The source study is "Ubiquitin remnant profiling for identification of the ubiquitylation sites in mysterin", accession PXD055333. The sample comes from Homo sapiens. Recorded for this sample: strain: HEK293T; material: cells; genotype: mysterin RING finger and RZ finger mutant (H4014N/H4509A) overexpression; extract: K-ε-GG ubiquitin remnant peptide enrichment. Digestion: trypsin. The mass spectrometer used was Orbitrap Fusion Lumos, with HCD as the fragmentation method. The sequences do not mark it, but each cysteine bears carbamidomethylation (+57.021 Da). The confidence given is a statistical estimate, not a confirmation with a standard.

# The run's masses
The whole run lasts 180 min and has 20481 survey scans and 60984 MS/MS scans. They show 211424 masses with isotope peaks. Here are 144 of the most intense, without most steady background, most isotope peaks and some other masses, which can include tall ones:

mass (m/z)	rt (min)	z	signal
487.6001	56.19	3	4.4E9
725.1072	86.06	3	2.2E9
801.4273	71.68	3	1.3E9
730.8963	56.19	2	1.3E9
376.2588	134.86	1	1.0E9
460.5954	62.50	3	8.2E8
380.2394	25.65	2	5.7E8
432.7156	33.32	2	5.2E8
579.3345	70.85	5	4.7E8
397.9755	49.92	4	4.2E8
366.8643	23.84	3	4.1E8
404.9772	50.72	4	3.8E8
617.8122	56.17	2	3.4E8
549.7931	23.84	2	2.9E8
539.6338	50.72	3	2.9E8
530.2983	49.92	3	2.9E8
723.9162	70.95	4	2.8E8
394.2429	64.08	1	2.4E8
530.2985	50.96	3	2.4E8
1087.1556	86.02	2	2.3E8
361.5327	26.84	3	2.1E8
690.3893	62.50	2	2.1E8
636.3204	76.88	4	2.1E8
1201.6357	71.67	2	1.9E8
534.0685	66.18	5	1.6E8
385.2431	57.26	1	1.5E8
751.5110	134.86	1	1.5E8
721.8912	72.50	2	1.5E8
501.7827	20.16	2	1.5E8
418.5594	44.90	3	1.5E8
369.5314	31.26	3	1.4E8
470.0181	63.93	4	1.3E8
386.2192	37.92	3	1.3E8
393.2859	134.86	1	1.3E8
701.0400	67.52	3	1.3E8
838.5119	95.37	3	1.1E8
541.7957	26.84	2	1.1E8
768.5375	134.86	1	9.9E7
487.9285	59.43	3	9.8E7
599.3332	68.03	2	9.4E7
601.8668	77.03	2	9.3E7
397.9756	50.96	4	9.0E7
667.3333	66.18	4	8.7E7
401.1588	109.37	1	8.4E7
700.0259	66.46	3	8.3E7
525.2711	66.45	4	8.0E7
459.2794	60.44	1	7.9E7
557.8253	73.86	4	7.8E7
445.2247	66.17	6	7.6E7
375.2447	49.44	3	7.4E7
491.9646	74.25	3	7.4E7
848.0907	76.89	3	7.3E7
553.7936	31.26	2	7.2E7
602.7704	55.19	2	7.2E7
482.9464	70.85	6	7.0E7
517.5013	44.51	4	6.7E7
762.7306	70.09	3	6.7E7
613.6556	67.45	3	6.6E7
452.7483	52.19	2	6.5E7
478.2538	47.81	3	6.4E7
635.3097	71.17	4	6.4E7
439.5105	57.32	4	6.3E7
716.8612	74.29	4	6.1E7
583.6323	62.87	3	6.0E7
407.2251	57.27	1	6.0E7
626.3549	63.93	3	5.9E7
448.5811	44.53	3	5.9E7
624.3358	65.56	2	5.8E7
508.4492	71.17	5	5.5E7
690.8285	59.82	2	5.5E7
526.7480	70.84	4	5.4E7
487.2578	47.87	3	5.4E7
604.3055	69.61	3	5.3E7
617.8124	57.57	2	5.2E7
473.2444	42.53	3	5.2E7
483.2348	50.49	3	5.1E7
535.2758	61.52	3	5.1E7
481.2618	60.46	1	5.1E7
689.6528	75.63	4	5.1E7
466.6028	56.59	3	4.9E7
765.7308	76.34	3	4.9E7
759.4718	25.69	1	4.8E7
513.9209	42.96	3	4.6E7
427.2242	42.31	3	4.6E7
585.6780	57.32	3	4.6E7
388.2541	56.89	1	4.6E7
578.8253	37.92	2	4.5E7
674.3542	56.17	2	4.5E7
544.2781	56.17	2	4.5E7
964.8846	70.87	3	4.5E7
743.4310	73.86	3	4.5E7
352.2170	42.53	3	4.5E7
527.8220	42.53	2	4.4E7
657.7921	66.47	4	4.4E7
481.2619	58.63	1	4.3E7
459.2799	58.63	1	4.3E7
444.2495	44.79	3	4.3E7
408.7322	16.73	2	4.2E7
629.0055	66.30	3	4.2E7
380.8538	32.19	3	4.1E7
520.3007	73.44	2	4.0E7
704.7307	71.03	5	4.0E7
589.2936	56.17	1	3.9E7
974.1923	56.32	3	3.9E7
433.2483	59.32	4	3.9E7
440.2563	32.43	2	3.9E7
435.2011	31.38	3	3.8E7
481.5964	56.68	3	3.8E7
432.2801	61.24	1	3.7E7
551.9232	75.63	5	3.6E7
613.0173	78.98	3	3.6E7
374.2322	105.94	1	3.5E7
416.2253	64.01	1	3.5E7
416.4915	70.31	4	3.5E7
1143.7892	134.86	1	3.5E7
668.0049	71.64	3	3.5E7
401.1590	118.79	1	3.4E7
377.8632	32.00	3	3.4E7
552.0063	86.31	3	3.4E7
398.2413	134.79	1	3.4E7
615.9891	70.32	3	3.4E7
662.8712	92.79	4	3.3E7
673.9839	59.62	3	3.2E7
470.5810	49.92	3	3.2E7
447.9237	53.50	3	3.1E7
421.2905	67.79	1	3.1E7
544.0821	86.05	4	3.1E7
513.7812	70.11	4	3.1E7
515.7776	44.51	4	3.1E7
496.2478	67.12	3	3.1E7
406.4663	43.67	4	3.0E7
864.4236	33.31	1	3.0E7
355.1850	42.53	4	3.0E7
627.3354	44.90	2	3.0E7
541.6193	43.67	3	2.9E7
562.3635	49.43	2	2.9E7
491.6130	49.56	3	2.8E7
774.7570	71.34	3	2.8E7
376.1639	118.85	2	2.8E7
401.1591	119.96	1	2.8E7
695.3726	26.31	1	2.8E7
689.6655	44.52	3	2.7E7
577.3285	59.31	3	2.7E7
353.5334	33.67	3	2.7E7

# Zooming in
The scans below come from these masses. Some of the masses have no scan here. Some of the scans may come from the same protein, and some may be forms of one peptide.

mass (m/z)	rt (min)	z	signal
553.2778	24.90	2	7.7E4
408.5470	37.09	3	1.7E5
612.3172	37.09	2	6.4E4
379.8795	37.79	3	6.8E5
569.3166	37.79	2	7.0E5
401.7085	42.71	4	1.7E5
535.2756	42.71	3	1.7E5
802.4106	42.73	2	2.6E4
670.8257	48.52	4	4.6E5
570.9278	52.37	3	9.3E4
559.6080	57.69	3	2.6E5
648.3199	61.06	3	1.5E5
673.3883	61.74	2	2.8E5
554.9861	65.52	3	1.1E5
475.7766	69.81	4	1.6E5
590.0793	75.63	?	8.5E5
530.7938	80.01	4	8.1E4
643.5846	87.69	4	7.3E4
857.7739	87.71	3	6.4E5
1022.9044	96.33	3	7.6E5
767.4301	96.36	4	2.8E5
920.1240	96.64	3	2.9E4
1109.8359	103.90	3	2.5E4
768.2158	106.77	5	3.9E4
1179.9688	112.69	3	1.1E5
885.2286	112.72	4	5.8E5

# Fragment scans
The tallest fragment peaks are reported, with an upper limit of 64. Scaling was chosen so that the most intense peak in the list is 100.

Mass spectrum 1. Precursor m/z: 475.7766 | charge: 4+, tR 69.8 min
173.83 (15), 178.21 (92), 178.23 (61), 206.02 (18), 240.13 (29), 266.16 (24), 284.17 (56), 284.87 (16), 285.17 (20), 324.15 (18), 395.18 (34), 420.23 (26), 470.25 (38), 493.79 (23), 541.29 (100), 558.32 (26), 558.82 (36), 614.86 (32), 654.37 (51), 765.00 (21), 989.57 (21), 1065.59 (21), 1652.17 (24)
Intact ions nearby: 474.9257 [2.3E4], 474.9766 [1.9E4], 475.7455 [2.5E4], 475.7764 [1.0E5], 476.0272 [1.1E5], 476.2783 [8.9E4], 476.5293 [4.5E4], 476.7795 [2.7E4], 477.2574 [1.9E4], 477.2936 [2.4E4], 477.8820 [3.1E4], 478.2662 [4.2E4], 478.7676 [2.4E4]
First choice: EKKPLKFDFLLAWHK, probability 90%
Source protein: Ribonuclease P protein subunit p40 (RPP40, O75818)
Assignments:
173.83 15 n/a
178.21 92 n/a
178.23 61 n/a
206.02 18 n/a
240.13 29 b2-H2O
266.16 24 y2-H2O
284.17 56 y2
284.87 16 n/a
285.17 20 n/a
324.15 18 internal WH
395.18 34 internal AWH
420.23 26 n/a
470.25 38 y3
493.79 23 b8++
541.29 100 y4
558.32 26 b9-H2O++
558.82 36 n/a
614.86 32 b10-H2O++
654.37 51 y5
765.00 21 n/a
989.57 21 n/a
1065.59 21 n/a
1652.17 24 n/a

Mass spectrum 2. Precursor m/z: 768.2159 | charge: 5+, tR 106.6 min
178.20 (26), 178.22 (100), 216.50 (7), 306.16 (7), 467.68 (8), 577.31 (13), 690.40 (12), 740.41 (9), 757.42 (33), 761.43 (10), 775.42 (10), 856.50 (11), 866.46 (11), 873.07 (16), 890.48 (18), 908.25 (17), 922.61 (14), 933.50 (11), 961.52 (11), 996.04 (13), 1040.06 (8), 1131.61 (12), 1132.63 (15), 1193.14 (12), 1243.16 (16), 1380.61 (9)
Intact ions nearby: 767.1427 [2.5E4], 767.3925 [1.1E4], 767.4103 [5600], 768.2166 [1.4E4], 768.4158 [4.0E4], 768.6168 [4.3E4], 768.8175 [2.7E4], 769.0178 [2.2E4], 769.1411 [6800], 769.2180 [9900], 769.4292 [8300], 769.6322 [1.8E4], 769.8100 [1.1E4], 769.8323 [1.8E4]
First choice: GK[+114.0429]SLTGVVNAQALTSAFSPHTKPWIGLAEALGTLMR, probability 90%
Source protein: D-3-phosphoglycerate dehydrogenase (PHGDH, O43175)
Assignments:
178.20 26 n/a
178.22 100 n/a
216.50 7 n/a
306.16 7 y2
467.68 8 n/a
577.31 13 y5
690.40 12 y6
740.41 9 n/a
757.42 33 b7
761.43 10 y7
775.42 10 n/a
856.50 11 b8
866.46 11 y24+++
873.07 16 n/a
890.48 18 y8
908.25 17 n/a
922.61 14 n/a
933.50 11 n/a
961.52 11 y9
996.04 13 y18++
1040.06 8 n/a
1131.61 12 y11
1132.63 15 n/a
1193.14 12 n/a
1243.16 16 n/a
1380.61 9 n/a

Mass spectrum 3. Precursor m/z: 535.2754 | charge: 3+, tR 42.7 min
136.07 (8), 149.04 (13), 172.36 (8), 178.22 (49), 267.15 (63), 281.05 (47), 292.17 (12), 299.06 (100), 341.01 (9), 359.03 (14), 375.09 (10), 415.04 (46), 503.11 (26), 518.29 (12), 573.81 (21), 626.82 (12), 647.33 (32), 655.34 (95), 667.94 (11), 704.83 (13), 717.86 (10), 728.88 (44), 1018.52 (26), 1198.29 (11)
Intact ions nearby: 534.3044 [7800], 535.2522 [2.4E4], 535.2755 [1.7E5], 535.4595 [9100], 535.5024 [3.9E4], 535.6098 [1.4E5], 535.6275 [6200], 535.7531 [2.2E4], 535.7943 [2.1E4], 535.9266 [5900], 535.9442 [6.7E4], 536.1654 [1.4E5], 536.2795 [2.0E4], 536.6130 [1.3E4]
First choice: FFYKEK[+114.0429]ESVNAK, probability 90%; alternatively FFYK[+114.0429]EKESVNAK, probability 10%
The doubt is over which residue is modified.
Source protein: Ubiquitin carboxyl-terminal hydrolase 14 (USP14, P54578)
Assignments (first sequence):
136.07 8 imm Y
149.04 13 n/a
172.36 8 n/a
178.22 49 n/a
267.15 63 a2
281.05 47 n/a
292.17 12 internal YK
299.06 100 n/a
341.01 9 n/a
359.03 14 n/a
375.09 10 n/a
415.04 46 n/a
503.11 26 n/a
518.29 12 y5
573.81 21 y9++
626.82 12 n/a
647.33 32 y6
655.34 95 y10++
667.94 11 n/a
704.83 13 n/a
717.86 10 n/a
728.88 44 y11++
1018.52 26 y8
1198.29 11 n/a

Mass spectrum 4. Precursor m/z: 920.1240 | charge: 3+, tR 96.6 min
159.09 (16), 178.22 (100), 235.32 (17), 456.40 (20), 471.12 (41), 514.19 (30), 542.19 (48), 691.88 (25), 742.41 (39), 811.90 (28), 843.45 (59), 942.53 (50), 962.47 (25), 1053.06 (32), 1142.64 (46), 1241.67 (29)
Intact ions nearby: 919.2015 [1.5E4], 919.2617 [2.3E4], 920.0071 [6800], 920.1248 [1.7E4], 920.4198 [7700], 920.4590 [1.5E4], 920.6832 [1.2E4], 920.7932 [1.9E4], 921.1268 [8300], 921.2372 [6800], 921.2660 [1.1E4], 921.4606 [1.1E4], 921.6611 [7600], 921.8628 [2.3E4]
First choice: [-17.0265]-QDEWIKFDDDK[+114.0429]VSIVTPEDILR, probability 40%; alternatively [-17.0265]-QDEWIK[+114.0429]FDDDKVSIVTPEDILR, probability 20%; alternatively other, probability 40%
The doubt is over which residue is modified.
Source protein: Ubiquitin carboxyl-terminal hydrolase 14 (USP14, P54578), if the peptide is right
Assignments (first sequence):
159.09 16 imm W
178.22 100 n/a
235.32 17 n/a
456.40 20 n/a
471.12 41 n/a
514.19 30 a4
542.19 48 b4
691.88 25 n/a
742.41 39 y6
811.90 28 n/a
843.45 59 y7
942.53 50 y8
962.47 25 n/a
1053.06 32 n/a
1142.64 46 y10
1241.67 29 n/a

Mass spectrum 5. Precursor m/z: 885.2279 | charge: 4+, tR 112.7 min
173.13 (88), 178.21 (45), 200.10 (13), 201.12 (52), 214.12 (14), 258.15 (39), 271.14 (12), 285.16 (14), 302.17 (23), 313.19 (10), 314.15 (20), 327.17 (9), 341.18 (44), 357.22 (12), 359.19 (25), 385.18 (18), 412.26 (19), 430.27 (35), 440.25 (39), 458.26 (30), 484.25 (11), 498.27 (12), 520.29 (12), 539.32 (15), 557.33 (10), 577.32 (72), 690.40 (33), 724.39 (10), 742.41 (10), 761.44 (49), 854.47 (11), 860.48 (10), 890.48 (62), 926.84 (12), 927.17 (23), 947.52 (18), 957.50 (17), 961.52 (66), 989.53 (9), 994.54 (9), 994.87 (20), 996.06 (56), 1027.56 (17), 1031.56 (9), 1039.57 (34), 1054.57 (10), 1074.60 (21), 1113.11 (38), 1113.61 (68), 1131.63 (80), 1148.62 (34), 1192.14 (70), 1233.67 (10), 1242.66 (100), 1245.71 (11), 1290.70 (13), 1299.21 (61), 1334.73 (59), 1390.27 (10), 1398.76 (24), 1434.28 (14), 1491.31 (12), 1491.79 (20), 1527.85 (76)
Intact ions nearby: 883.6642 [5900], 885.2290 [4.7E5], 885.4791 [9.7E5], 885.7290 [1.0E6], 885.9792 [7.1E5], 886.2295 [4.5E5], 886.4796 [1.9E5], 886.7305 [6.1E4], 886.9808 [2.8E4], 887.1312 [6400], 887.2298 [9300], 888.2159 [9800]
Relative to scan 2, this peptide measures about 299.16 Da lighter. Recurring here: scan 2's y5, y6, y7, y8, y9, y11 and y18++. Shifted by that mass: scan 2's b7 to 458.26 (b5 here), b8 to 557.33 (b6 here).
First choice: SLTGVVNAQALTSAFSPHTKPWIGLAEALGTLMR, probability 99%
Source protein: D-3-phosphoglycerate dehydrogenase (PHGDH, O43175)
Assignments:
173.13 88 a2
178.21 45 n/a
200.10 13 internal AQ
201.12 52 b2
214.12 14 internal VN
258.15 39 internal TGV
271.14 12 internal AQA
285.16 14 internal VNA
302.17 23 b3
313.19 10 internal VVN
314.15 20 internal NAQ
327.17 9 n/a
341.18 44 b4-H2O
357.22 12 internal TGVV
359.19 25 b4
385.18 18 internal NAQA
412.26 19 n/a
430.27 35 a5
440.25 39 b5-H2O
458.26 30 b5
484.25 11 n/a
498.27 12 n/a
520.29 12 y4
539.32 15 b6-H2O
557.33 10 b6
577.32 72 y5
690.40 33 y6
724.39 10 n/a
742.41 10 b8
761.44 49 y7
854.47 11 n/a
860.48 10 n/a
890.48 62 y8
926.84 12 n/a
927.17 23 n/a
947.52 18 n/a
957.50 17 n/a
961.52 66 y9
989.53 9 n/a
994.54 9 y28+++
994.87 20 y28+++ iso1
996.06 56 y18++
1027.56 17 y29+++
1031.56 9 n/a
1039.57 34 y19++
1054.57 10 b21++
1074.60 21 y10
1113.11 38 y20++
1113.61 68 y11-H2O
1131.63 80 y11
1148.62 34 y21++
1192.14 70 y22++
1233.67 10 n/a
1242.66 100 n/a
1245.71 11 n/a
1290.70 13 y24-NH3++
1299.21 61 y24++
1334.73 59 y25++
1390.27 10 n/a
1398.76 24 y26++
1434.28 14 y27++
1491.31 12 y28++
1491.79 20 n/a
1527.85 76 y14

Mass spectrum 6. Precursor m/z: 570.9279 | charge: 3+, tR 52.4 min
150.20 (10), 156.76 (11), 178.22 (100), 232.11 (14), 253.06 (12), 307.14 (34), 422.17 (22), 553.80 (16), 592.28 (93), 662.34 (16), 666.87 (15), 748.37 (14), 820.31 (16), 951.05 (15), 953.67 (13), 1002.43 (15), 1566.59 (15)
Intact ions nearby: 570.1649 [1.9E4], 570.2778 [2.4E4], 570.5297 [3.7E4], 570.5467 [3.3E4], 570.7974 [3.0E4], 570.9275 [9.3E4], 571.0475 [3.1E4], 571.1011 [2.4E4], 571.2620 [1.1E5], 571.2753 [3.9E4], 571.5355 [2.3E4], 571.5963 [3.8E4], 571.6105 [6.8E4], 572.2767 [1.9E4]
First choice: ISK[+114.0429]DMEDSVGLDCK, probability 60%; alternatively other, probability 40%
Source protein: Vang-like protein 1 (VANGL1, Q8TAA9), if the peptide is right
Assignments:
150.20 10 n/a
156.76 11 n/a
178.22 100 n/a
232.11 14 n/a
253.06 12 n/a
307.14 34 y2
422.17 22 y3
553.80 16 n/a
592.28 93 y5
662.34 16 n/a
666.87 15 n/a
748.37 14 n/a
820.31 16 n/a
951.05 15 n/a
953.67 13 n/a
1002.43 15 b8-H2O
1566.59 15 n/a

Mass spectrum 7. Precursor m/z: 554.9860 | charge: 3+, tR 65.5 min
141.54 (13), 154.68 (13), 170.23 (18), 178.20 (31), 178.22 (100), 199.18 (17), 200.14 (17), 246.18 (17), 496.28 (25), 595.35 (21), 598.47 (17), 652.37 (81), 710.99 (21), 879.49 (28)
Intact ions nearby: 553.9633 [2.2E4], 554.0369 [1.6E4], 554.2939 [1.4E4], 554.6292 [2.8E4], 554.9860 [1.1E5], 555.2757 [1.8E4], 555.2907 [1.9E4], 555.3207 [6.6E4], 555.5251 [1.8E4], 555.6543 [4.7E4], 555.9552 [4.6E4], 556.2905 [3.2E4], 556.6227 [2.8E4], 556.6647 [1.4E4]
First choice: LLK[+114.0429]SVENLGVSYVK, probability 90%
Source protein: DNA primase large subunit (PRIM2, P49643)
Assignments:
141.54 13 n/a
154.68 13 n/a
170.23 18 n/a
178.20 31 n/a
178.22 100 n/a
199.18 17 a2
200.14 17 n/a
246.18 17 y2
496.28 25 y4
595.35 21 y5
598.47 17 n/a
652.37 81 y6
710.99 21 n/a
879.49 28 y8

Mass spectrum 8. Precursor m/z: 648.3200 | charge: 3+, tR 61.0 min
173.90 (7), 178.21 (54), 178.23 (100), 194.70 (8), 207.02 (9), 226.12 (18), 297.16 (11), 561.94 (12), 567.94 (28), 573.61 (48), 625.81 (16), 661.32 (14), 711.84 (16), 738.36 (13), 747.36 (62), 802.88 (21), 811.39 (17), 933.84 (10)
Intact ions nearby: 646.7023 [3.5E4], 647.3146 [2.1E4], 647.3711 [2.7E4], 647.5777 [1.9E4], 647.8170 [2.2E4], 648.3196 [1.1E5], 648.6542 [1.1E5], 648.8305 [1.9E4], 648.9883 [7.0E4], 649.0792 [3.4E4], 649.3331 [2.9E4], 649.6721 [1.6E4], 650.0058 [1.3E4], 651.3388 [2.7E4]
First choice: [-17.0265]-QIPQATASMKDGK[+114.0429]WER, probability 45%; alternatively [-17.0265]-QIPQATASMK[+114.0429]DGKWER, probability 45%
The doubt is over which residue is modified.
Source protein: D-3-phosphoglycerate dehydrogenase (PHGDH, O43175)
Assignments (first sequence):
173.90 7 n/a
178.21 54 n/a
178.23 100 n/a
194.70 8 n/a
207.02 9 n/a
226.12 18 n/a
297.16 11 internal PQA
561.94 12 n/a
567.94 28 n/a
573.61 48 y14+++
625.81 16 y9++
661.32 14 y10++
711.84 16 y11++
738.36 13 y12-H2O++
747.36 62 y12++
802.88 21 y13-NH3++
811.39 17 y13++
933.84 10 n/a

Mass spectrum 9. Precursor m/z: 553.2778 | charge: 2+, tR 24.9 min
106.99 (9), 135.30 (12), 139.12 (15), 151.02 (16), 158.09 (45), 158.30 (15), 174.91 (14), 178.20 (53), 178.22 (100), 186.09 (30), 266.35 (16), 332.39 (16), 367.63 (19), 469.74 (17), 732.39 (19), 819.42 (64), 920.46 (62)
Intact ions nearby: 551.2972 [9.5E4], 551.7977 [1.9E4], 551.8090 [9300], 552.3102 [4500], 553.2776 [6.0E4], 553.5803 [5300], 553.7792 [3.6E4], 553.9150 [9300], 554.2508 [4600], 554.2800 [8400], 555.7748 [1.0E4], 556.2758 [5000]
First choice: NATSDDIK[+114.0429]K, probability 60%; alternatively NATSDDIKK[+114.0429], probability 30%
The doubt is over which residue is modified.
Source protein: DnaJ homolog subfamily C member 5 (DNAJC5, Q9H3Z4)
Assignments (first sequence):
106.99 9 n/a
135.30 12 n/a
139.12 15 n/a
151.02 16 n/a
158.09 45 a2
158.30 15 n/a
174.91 14 n/a
178.20 53 n/a
178.22 100 n/a
186.09 30 b2
266.35 16 n/a
332.39 16 n/a
367.63 19 n/a
469.74 17 n/a
732.39 19 y5
819.42 64 y6
920.46 62 y7

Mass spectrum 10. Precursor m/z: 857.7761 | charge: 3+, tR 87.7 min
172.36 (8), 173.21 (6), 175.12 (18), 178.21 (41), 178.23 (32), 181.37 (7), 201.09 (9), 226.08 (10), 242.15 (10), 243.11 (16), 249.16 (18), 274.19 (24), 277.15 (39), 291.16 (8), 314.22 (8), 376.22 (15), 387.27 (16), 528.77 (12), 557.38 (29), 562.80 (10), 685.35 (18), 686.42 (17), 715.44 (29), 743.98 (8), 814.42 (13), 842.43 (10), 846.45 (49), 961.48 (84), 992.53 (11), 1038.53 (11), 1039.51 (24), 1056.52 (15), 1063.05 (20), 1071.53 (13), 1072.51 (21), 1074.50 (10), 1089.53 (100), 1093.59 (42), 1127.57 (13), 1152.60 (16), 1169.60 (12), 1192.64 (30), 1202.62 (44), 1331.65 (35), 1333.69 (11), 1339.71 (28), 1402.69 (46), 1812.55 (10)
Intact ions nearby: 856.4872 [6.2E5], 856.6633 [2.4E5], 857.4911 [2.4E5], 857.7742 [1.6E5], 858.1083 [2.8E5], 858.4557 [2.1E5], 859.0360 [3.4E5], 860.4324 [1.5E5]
First choice: QNLSK[+114.0429]EELIAELQDCEGLIVR, probability 99%
Source protein: D-3-phosphoglycerate dehydrogenase (PHGDH, O43175)
Assignments:
172.36 8 n/a
173.21 6 n/a
175.12 18 y1
178.21 41 n/a
178.23 32 n/a
181.37 7 n/a
201.09 9 internal AE
226.08 10 b2-NH3
242.15 10 internal LQ
243.11 16 b2
249.16 18 n/a
274.19 24 y2
277.15 39 n/a
291.16 8 n/a
314.22 8 n/a
376.22 15 n/a
387.27 16 y3
528.77 12 b8++
557.38 29 y5
562.80 10 n/a
685.35 18 b5
686.42 17 y6
715.44 29 n/a
743.98 8 n/a
814.42 13 b6
842.43 10 n/a
846.45 49 y7
961.48 84 y8
992.53 11 n/a
1038.53 11 b8-H2O
1039.51 24 b8-NH3
1056.52 15 b8
1063.05 20 n/a
1071.53 13 y9-H2O
1072.51 21 y9-NH3
1074.50 10 n/a
1089.53 100 y9
1093.59 42 n/a
1127.57 13 n/a
1152.60 16 b9-NH3
1169.60 12 b9
1192.64 30 n/a
1202.62 44 y10
1331.65 35 y11
1333.69 11 n/a
1339.71 28 n/a
1402.69 46 y12
1812.55 10 n/a
Looks chimeric with: YIVFVTNYPLTISGK [z=2] - 277.15 = b2, 291.16 = y3, 376.22 = b3, 715.44 = y7, 1093.59 = y10

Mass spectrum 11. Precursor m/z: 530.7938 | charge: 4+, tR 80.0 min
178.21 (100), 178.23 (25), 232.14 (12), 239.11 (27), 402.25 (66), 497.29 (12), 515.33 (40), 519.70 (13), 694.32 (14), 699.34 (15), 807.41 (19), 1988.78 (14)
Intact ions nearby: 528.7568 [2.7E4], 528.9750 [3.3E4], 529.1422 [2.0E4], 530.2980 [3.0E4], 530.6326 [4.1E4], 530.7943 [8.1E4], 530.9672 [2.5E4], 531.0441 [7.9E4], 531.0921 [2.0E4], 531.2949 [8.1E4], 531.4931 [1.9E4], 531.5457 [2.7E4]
First choice: KFMGTELN[+0.9840]GK[+114.0429]TLGILGLGR, probability 90%
Source protein: D-3-phosphoglycerate dehydrogenase (PHGDH, O43175)
Assignments:
178.21 100 n/a
178.23 25 n/a
232.14 12 y2
239.11 27 n/a
402.25 66 y4
497.29 12 n/a
515.33 40 y5
519.70 13 n/a
694.32 14 b6
699.34 15 n/a
807.41 19 b7
1988.78 14 n/a

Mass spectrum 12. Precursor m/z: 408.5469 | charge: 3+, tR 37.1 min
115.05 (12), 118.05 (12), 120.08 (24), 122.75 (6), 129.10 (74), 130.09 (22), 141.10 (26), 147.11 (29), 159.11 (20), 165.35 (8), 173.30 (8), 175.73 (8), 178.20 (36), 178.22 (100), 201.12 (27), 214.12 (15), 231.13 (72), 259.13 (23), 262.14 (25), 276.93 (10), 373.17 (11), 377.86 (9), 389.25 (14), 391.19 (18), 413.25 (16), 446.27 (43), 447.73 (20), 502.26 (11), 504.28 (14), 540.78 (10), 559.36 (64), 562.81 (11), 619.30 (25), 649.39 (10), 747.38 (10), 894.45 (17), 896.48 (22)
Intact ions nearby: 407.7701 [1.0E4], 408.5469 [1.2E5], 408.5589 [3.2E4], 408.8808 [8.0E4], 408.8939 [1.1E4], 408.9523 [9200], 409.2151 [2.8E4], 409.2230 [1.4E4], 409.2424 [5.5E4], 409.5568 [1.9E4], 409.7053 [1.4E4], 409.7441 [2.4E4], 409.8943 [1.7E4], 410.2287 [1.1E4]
First choice: SK[+114.0429]FKDLEDK, probability 99%
Source protein: Ubiquitin carboxyl-terminal hydrolase 14 (USP14, P54578)
Assignments:
115.05 12 n/a
118.05 12 n/a
120.08 24 imm F
122.75 6 n/a
129.10 74 y1-H2O
130.09 22 y1-NH3
141.10 26 n/a
147.11 29 y1
159.11 20 n/a
165.35 8 n/a
173.30 8 n/a
175.73 8 n/a
178.20 36 n/a
178.22 100 n/a
201.12 27 n/a
214.12 15 n/a
231.13 72 n/a
259.13 23 n/a
262.14 25 y2
276.93 10 n/a
373.17 11 y3-H2O
377.86 9 n/a
389.25 14 n/a
391.19 18 y3
413.25 16 n/a
446.27 43 n/a
447.73 20 y7++
502.26 11 n/a
504.28 14 y4
540.78 10 n/a
559.36 64 n/a
562.81 11 n/a
619.30 25 y5
649.39 10 n/a
747.38 10 y6
894.45 17 y7
896.48 22 n/a

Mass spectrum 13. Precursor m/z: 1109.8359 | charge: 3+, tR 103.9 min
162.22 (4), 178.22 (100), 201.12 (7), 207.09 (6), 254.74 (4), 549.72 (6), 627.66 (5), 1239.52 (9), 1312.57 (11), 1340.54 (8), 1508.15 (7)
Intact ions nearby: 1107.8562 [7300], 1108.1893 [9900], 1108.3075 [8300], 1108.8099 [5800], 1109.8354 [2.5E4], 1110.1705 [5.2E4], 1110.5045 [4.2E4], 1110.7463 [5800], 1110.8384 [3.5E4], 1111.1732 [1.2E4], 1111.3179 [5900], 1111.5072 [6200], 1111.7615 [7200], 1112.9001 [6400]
First choice: SLIDQFFGVEFETTMK[+114.0429]CTESEEEEVTK, probability 55%; alternatively other, probability 45%
Source protein: Ubiquitin carboxyl-terminal hydrolase 14 (USP14, P54578), if the peptide is right
Assignments:
162.22 4 n/a
178.22 100 n/a
201.12 7 b2
207.09 6 n/a
254.74 4 n/a
549.72 6 n/a
627.66 5 n/a
1239.52 9 n/a
1312.57 11 y21++
1340.54 8 y11
1508.15 7 n/a

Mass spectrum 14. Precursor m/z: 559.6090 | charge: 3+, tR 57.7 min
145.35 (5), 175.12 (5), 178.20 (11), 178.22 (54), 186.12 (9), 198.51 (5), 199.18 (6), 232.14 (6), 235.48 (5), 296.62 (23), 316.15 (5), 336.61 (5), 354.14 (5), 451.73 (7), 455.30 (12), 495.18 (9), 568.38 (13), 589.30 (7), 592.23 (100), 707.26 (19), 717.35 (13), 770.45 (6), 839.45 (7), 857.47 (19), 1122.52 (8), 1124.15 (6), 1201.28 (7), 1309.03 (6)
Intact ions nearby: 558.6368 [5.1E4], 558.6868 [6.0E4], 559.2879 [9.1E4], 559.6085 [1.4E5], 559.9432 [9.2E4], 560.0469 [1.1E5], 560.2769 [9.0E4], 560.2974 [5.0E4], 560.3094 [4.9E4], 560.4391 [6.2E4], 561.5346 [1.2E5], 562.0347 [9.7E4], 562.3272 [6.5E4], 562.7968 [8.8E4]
First choice: K[+114.0429]VLISDSLDPCCR, probability 99%
Source protein: D-3-phosphoglycerate dehydrogenase (PHGDH, O43175)
Assignments:
145.35 5 n/a
175.12 5 y1
178.20 11 n/a
178.22 54 n/a
186.12 9 n/a
198.51 5 n/a
199.18 6 n/a
232.14 6 n/a
235.48 5 n/a
296.62 23 y4++
316.15 5 internal ISD
336.61 5 n/a
354.14 5 y5++
451.73 7 n/a
455.30 12 b3
495.18 9 y3
568.38 13 b4
589.30 7 n/a
592.23 100 y4
707.26 19 y5
717.35 13 n/a
770.45 6 b6
839.45 7 b7-H2O
857.47 19 b7
1122.52 8 n/a
1124.15 6 n/a
1201.28 7 n/a
1309.03 6 n/a

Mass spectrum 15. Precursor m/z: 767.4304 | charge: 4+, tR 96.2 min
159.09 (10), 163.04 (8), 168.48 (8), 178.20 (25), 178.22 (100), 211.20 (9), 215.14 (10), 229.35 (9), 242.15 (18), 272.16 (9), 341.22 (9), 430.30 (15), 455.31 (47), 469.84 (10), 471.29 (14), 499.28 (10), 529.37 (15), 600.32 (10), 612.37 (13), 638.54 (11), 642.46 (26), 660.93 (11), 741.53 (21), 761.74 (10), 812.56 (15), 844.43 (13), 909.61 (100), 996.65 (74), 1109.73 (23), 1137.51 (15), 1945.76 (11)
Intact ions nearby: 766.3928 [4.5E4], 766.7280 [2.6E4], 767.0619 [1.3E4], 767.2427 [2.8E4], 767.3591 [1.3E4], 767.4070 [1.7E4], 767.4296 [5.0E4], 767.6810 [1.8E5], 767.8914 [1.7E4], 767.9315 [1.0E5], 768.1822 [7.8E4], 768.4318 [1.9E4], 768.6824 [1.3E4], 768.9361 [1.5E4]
First choice: GTIQVITQGTSLK[+114.0429]NAGNCLSPAVIVGLLK, probability 90%
Source protein: D-3-phosphoglycerate dehydrogenase (PHGDH, O43175)
Assignments:
159.09 10 n/a
163.04 8 n/a
168.48 8 n/a
178.20 25 n/a
178.22 100 n/a
211.20 9 n/a
215.14 10 internal TI
229.35 9 n/a
242.15 18 internal IQ
272.16 9 b3
341.22 9 internal IQV
430.30 15 y4
455.31 47 y9++
469.84 10 n/a
471.29 14 n/a
499.28 10 b5
529.37 15 y5
600.32 10 n/a
612.37 13 b6
638.54 11 n/a
642.46 26 y6
660.93 11 n/a
741.53 21 y7
761.74 10 n/a
812.56 15 y8
844.43 13 n/a
909.61 100 y9
996.65 74 y10
1109.73 23 y11
1137.51 15 n/a
1945.76 11 n/a

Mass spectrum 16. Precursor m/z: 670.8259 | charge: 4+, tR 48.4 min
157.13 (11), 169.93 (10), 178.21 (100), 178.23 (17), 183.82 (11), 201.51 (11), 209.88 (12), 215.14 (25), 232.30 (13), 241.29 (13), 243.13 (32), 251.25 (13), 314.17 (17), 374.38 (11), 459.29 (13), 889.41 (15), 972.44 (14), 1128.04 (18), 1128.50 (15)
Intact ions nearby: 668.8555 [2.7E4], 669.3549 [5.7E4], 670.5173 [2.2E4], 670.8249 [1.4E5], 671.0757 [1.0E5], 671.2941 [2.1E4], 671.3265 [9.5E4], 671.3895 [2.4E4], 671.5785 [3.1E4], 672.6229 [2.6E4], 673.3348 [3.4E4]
First choice: LEAIEDDSVK[+114.0429]ETDSSSASAATPSKK, probability 50%; alternatively LEAIEDDSVKETDSSSASAATPSK[+114.0429]K, probability 5%; alternatively other, probability 45%
The doubt is over which residue is modified.
Source protein: Ubiquitin carboxyl-terminal hydrolase 14 (USP14, P54578), if the peptide is right
Assignments (first sequence):
157.13 11 n/a
169.93 10 n/a
178.21 100 n/a
178.23 17 n/a
183.82 11 n/a
201.51 11 n/a
209.88 12 n/a
215.14 25 a2
232.30 13 n/a
241.29 13 n/a
243.13 32 b2
251.25 13 n/a
314.17 17 b3
374.38 11 n/a
459.29 13 y4
889.41 15 n/a
972.44 14 b9
1128.04 18 n/a
1128.50 15 n/a

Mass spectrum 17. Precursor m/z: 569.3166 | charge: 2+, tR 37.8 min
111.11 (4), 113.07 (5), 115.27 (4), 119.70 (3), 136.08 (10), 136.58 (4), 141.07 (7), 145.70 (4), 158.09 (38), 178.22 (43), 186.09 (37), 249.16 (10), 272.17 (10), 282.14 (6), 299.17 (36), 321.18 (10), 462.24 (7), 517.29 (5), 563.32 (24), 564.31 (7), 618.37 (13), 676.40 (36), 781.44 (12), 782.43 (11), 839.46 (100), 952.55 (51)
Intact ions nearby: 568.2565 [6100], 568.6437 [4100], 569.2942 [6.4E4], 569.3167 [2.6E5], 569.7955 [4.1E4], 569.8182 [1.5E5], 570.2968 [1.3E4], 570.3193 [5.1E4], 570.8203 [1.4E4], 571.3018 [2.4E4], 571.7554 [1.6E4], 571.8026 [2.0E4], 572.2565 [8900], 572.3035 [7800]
First choice: NALYIK[+114.0429]SSK, probability 95%; alternatively NALYIKSSK[+114.0429], probability 5%
The doubt is over which residue is modified.
Source protein: Ubiquitin carboxyl-terminal hydrolase 14 (USP14, P54578)
Assignments (first sequence):
111.11 4 n/a
113.07 5 n/a
115.27 4 n/a
119.70 3 n/a
136.08 10 imm Y
136.58 4 n/a
141.07 7 n/a
145.70 4 n/a
158.09 38 a2
178.22 43 n/a
186.09 37 b2
249.16 10 n/a
272.17 10 n/a
282.14 6 b3-NH3
299.17 36 b3
321.18 10 y3
462.24 7 b4
517.29 5 n/a
563.32 24 y4
564.31 7 n/a
618.37 13 n/a
676.40 36 y5
781.44 12 n/a
782.43 11 n/a
839.46 100 y6
952.55 51 y7

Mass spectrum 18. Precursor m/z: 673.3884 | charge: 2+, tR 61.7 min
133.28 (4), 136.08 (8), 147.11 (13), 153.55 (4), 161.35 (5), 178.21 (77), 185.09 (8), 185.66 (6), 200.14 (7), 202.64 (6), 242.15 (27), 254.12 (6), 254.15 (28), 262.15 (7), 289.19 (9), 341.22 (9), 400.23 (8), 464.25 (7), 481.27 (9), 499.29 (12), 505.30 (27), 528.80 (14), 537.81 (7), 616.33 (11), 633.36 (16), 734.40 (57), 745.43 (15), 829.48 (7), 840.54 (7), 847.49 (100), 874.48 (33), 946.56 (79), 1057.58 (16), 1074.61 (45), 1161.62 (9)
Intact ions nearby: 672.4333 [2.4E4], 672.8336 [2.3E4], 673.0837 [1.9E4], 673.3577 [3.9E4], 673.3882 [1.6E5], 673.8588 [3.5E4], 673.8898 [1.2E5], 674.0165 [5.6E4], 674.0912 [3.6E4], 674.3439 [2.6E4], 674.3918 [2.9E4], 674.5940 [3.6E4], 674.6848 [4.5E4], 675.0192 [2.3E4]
First choice: GTIQVITQGTSLK, probability 99%
Source protein: D-3-phosphoglycerate dehydrogenase (PHGDH, O43175)
Assignments:
133.28 4 n/a
136.08 8 n/a
147.11 13 y1
153.55 4 n/a
161.35 5 n/a
178.21 77 n/a
185.09 8 n/a
185.66 6 n/a
200.14 7 n/a
202.64 6 n/a
242.15 27 internal IQ
254.12 6 n/a
254.15 28 b3-H2O
262.15 7 n/a
289.19 9 n/a
341.22 9 internal IQV
400.23 8 n/a
464.25 7 n/a
481.27 9 b5-H2O
499.29 12 b5
505.30 27 y5
528.80 14 y10-H2O++
537.81 7 y10++
616.33 11 y6-NH3
633.36 16 y6
734.40 57 y7
745.43 15 n/a
829.48 7 y8-H2O
840.54 7 n/a
847.49 100 y8
874.48 33 n/a
946.56 79 y9
1057.58 16 y10-NH3
1074.61 45 y10
1161.62 9 n/a

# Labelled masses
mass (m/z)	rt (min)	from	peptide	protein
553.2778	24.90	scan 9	NATSDDIK[+114.0429]K (site uncertain)	DNAJC5
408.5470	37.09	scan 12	SK[+114.0429]FKDLEDK	USP14
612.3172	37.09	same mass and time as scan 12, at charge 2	SK[+114.0429]FKDLEDK	USP14
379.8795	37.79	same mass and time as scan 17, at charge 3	NALYIK[+114.0429]SSK (site uncertain)	USP14
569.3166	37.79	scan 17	NALYIK[+114.0429]SSK (site uncertain)	USP14
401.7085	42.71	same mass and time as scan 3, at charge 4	FFYKEK[+114.0429]ESVNAK (site uncertain)	USP14
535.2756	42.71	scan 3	FFYKEK[+114.0429]ESVNAK (site uncertain)	USP14
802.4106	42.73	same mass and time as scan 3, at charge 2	FFYKEK[+114.0429]ESVNAK (site uncertain)	USP14
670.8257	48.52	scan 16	LEAIEDDSVK[+114.0429]ETDSSSASAATPSKK (uncertain)	USP14, if the peptide is right
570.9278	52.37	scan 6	ISK[+114.0429]DMEDSVGLDCK (uncertain)	VANGL1, if the peptide is right
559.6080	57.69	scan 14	K[+114.0429]VLISDSLDPCCR	PHGDH
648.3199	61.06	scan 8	[-17.0265]-QIPQATASMKDGK[+114.0429]WER (site uncertain)	PHGDH
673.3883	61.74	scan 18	GTIQVITQGTSLK	PHGDH
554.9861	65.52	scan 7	LLK[+114.0429]SVENLGVSYVK	PRIM2
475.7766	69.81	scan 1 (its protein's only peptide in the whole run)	EKKPLKFDFLLAWHK	RPP40 (rests on one peptide)
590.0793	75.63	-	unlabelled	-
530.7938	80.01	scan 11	KFMGTELN[+0.9840]GK[+114.0429]TLGILGLGR	PHGDH
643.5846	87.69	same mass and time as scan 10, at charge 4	QNLSK[+114.0429]EELIAELQDCEGLIVR	PHGDH
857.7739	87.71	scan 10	QNLSK[+114.0429]EELIAELQDCEGLIVR	PHGDH
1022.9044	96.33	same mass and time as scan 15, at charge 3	GTIQVITQGTSLK[+114.0429]NAGNCLSPAVIVGLLK	PHGDH
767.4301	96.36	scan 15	GTIQVITQGTSLK[+114.0429]NAGNCLSPAVIVGLLK	PHGDH
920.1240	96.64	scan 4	[-17.0265]-QDEWIKFDDDK[+114.0429]VSIVTPEDILR (only a guess)	USP14, if the peptide is right
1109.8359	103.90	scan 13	SLIDQFFGVEFETTMK[+114.0429]CTESEEEEVTK (uncertain)	USP14, if the peptide is right
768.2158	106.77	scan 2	GK[+114.0429]SLTGVVNAQALTSAFSPHTKPWIGLAEALGTLMR	PHGDH
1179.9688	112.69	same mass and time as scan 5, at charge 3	SLTGVVNAQALTSAFSPHTKPWIGLAEALGTLMR	PHGDH
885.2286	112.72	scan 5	SLTGVVNAQALTSAFSPHTKPWIGLAEALGTLMR	PHGDH

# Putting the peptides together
- Scans 2, 5, 8, 10, 11, 14, 15 and 18: 8 peptides of D-3-phosphoglycerate dehydrogenase (PHGDH, O43175). These scans cover residues 8-20, 34-54, 120-135, 137-155, 309-344 and 352-380 of its 533 residues.
- Scans 3, 12 and 17: 3 peptides of Ubiquitin carboxyl-terminal hydrolase 14 (USP14, P54578). These scans cover residues 308-316, 331-342 and 372-380 of its 494 residues. Scans 4, 13 and 16 may belong here too.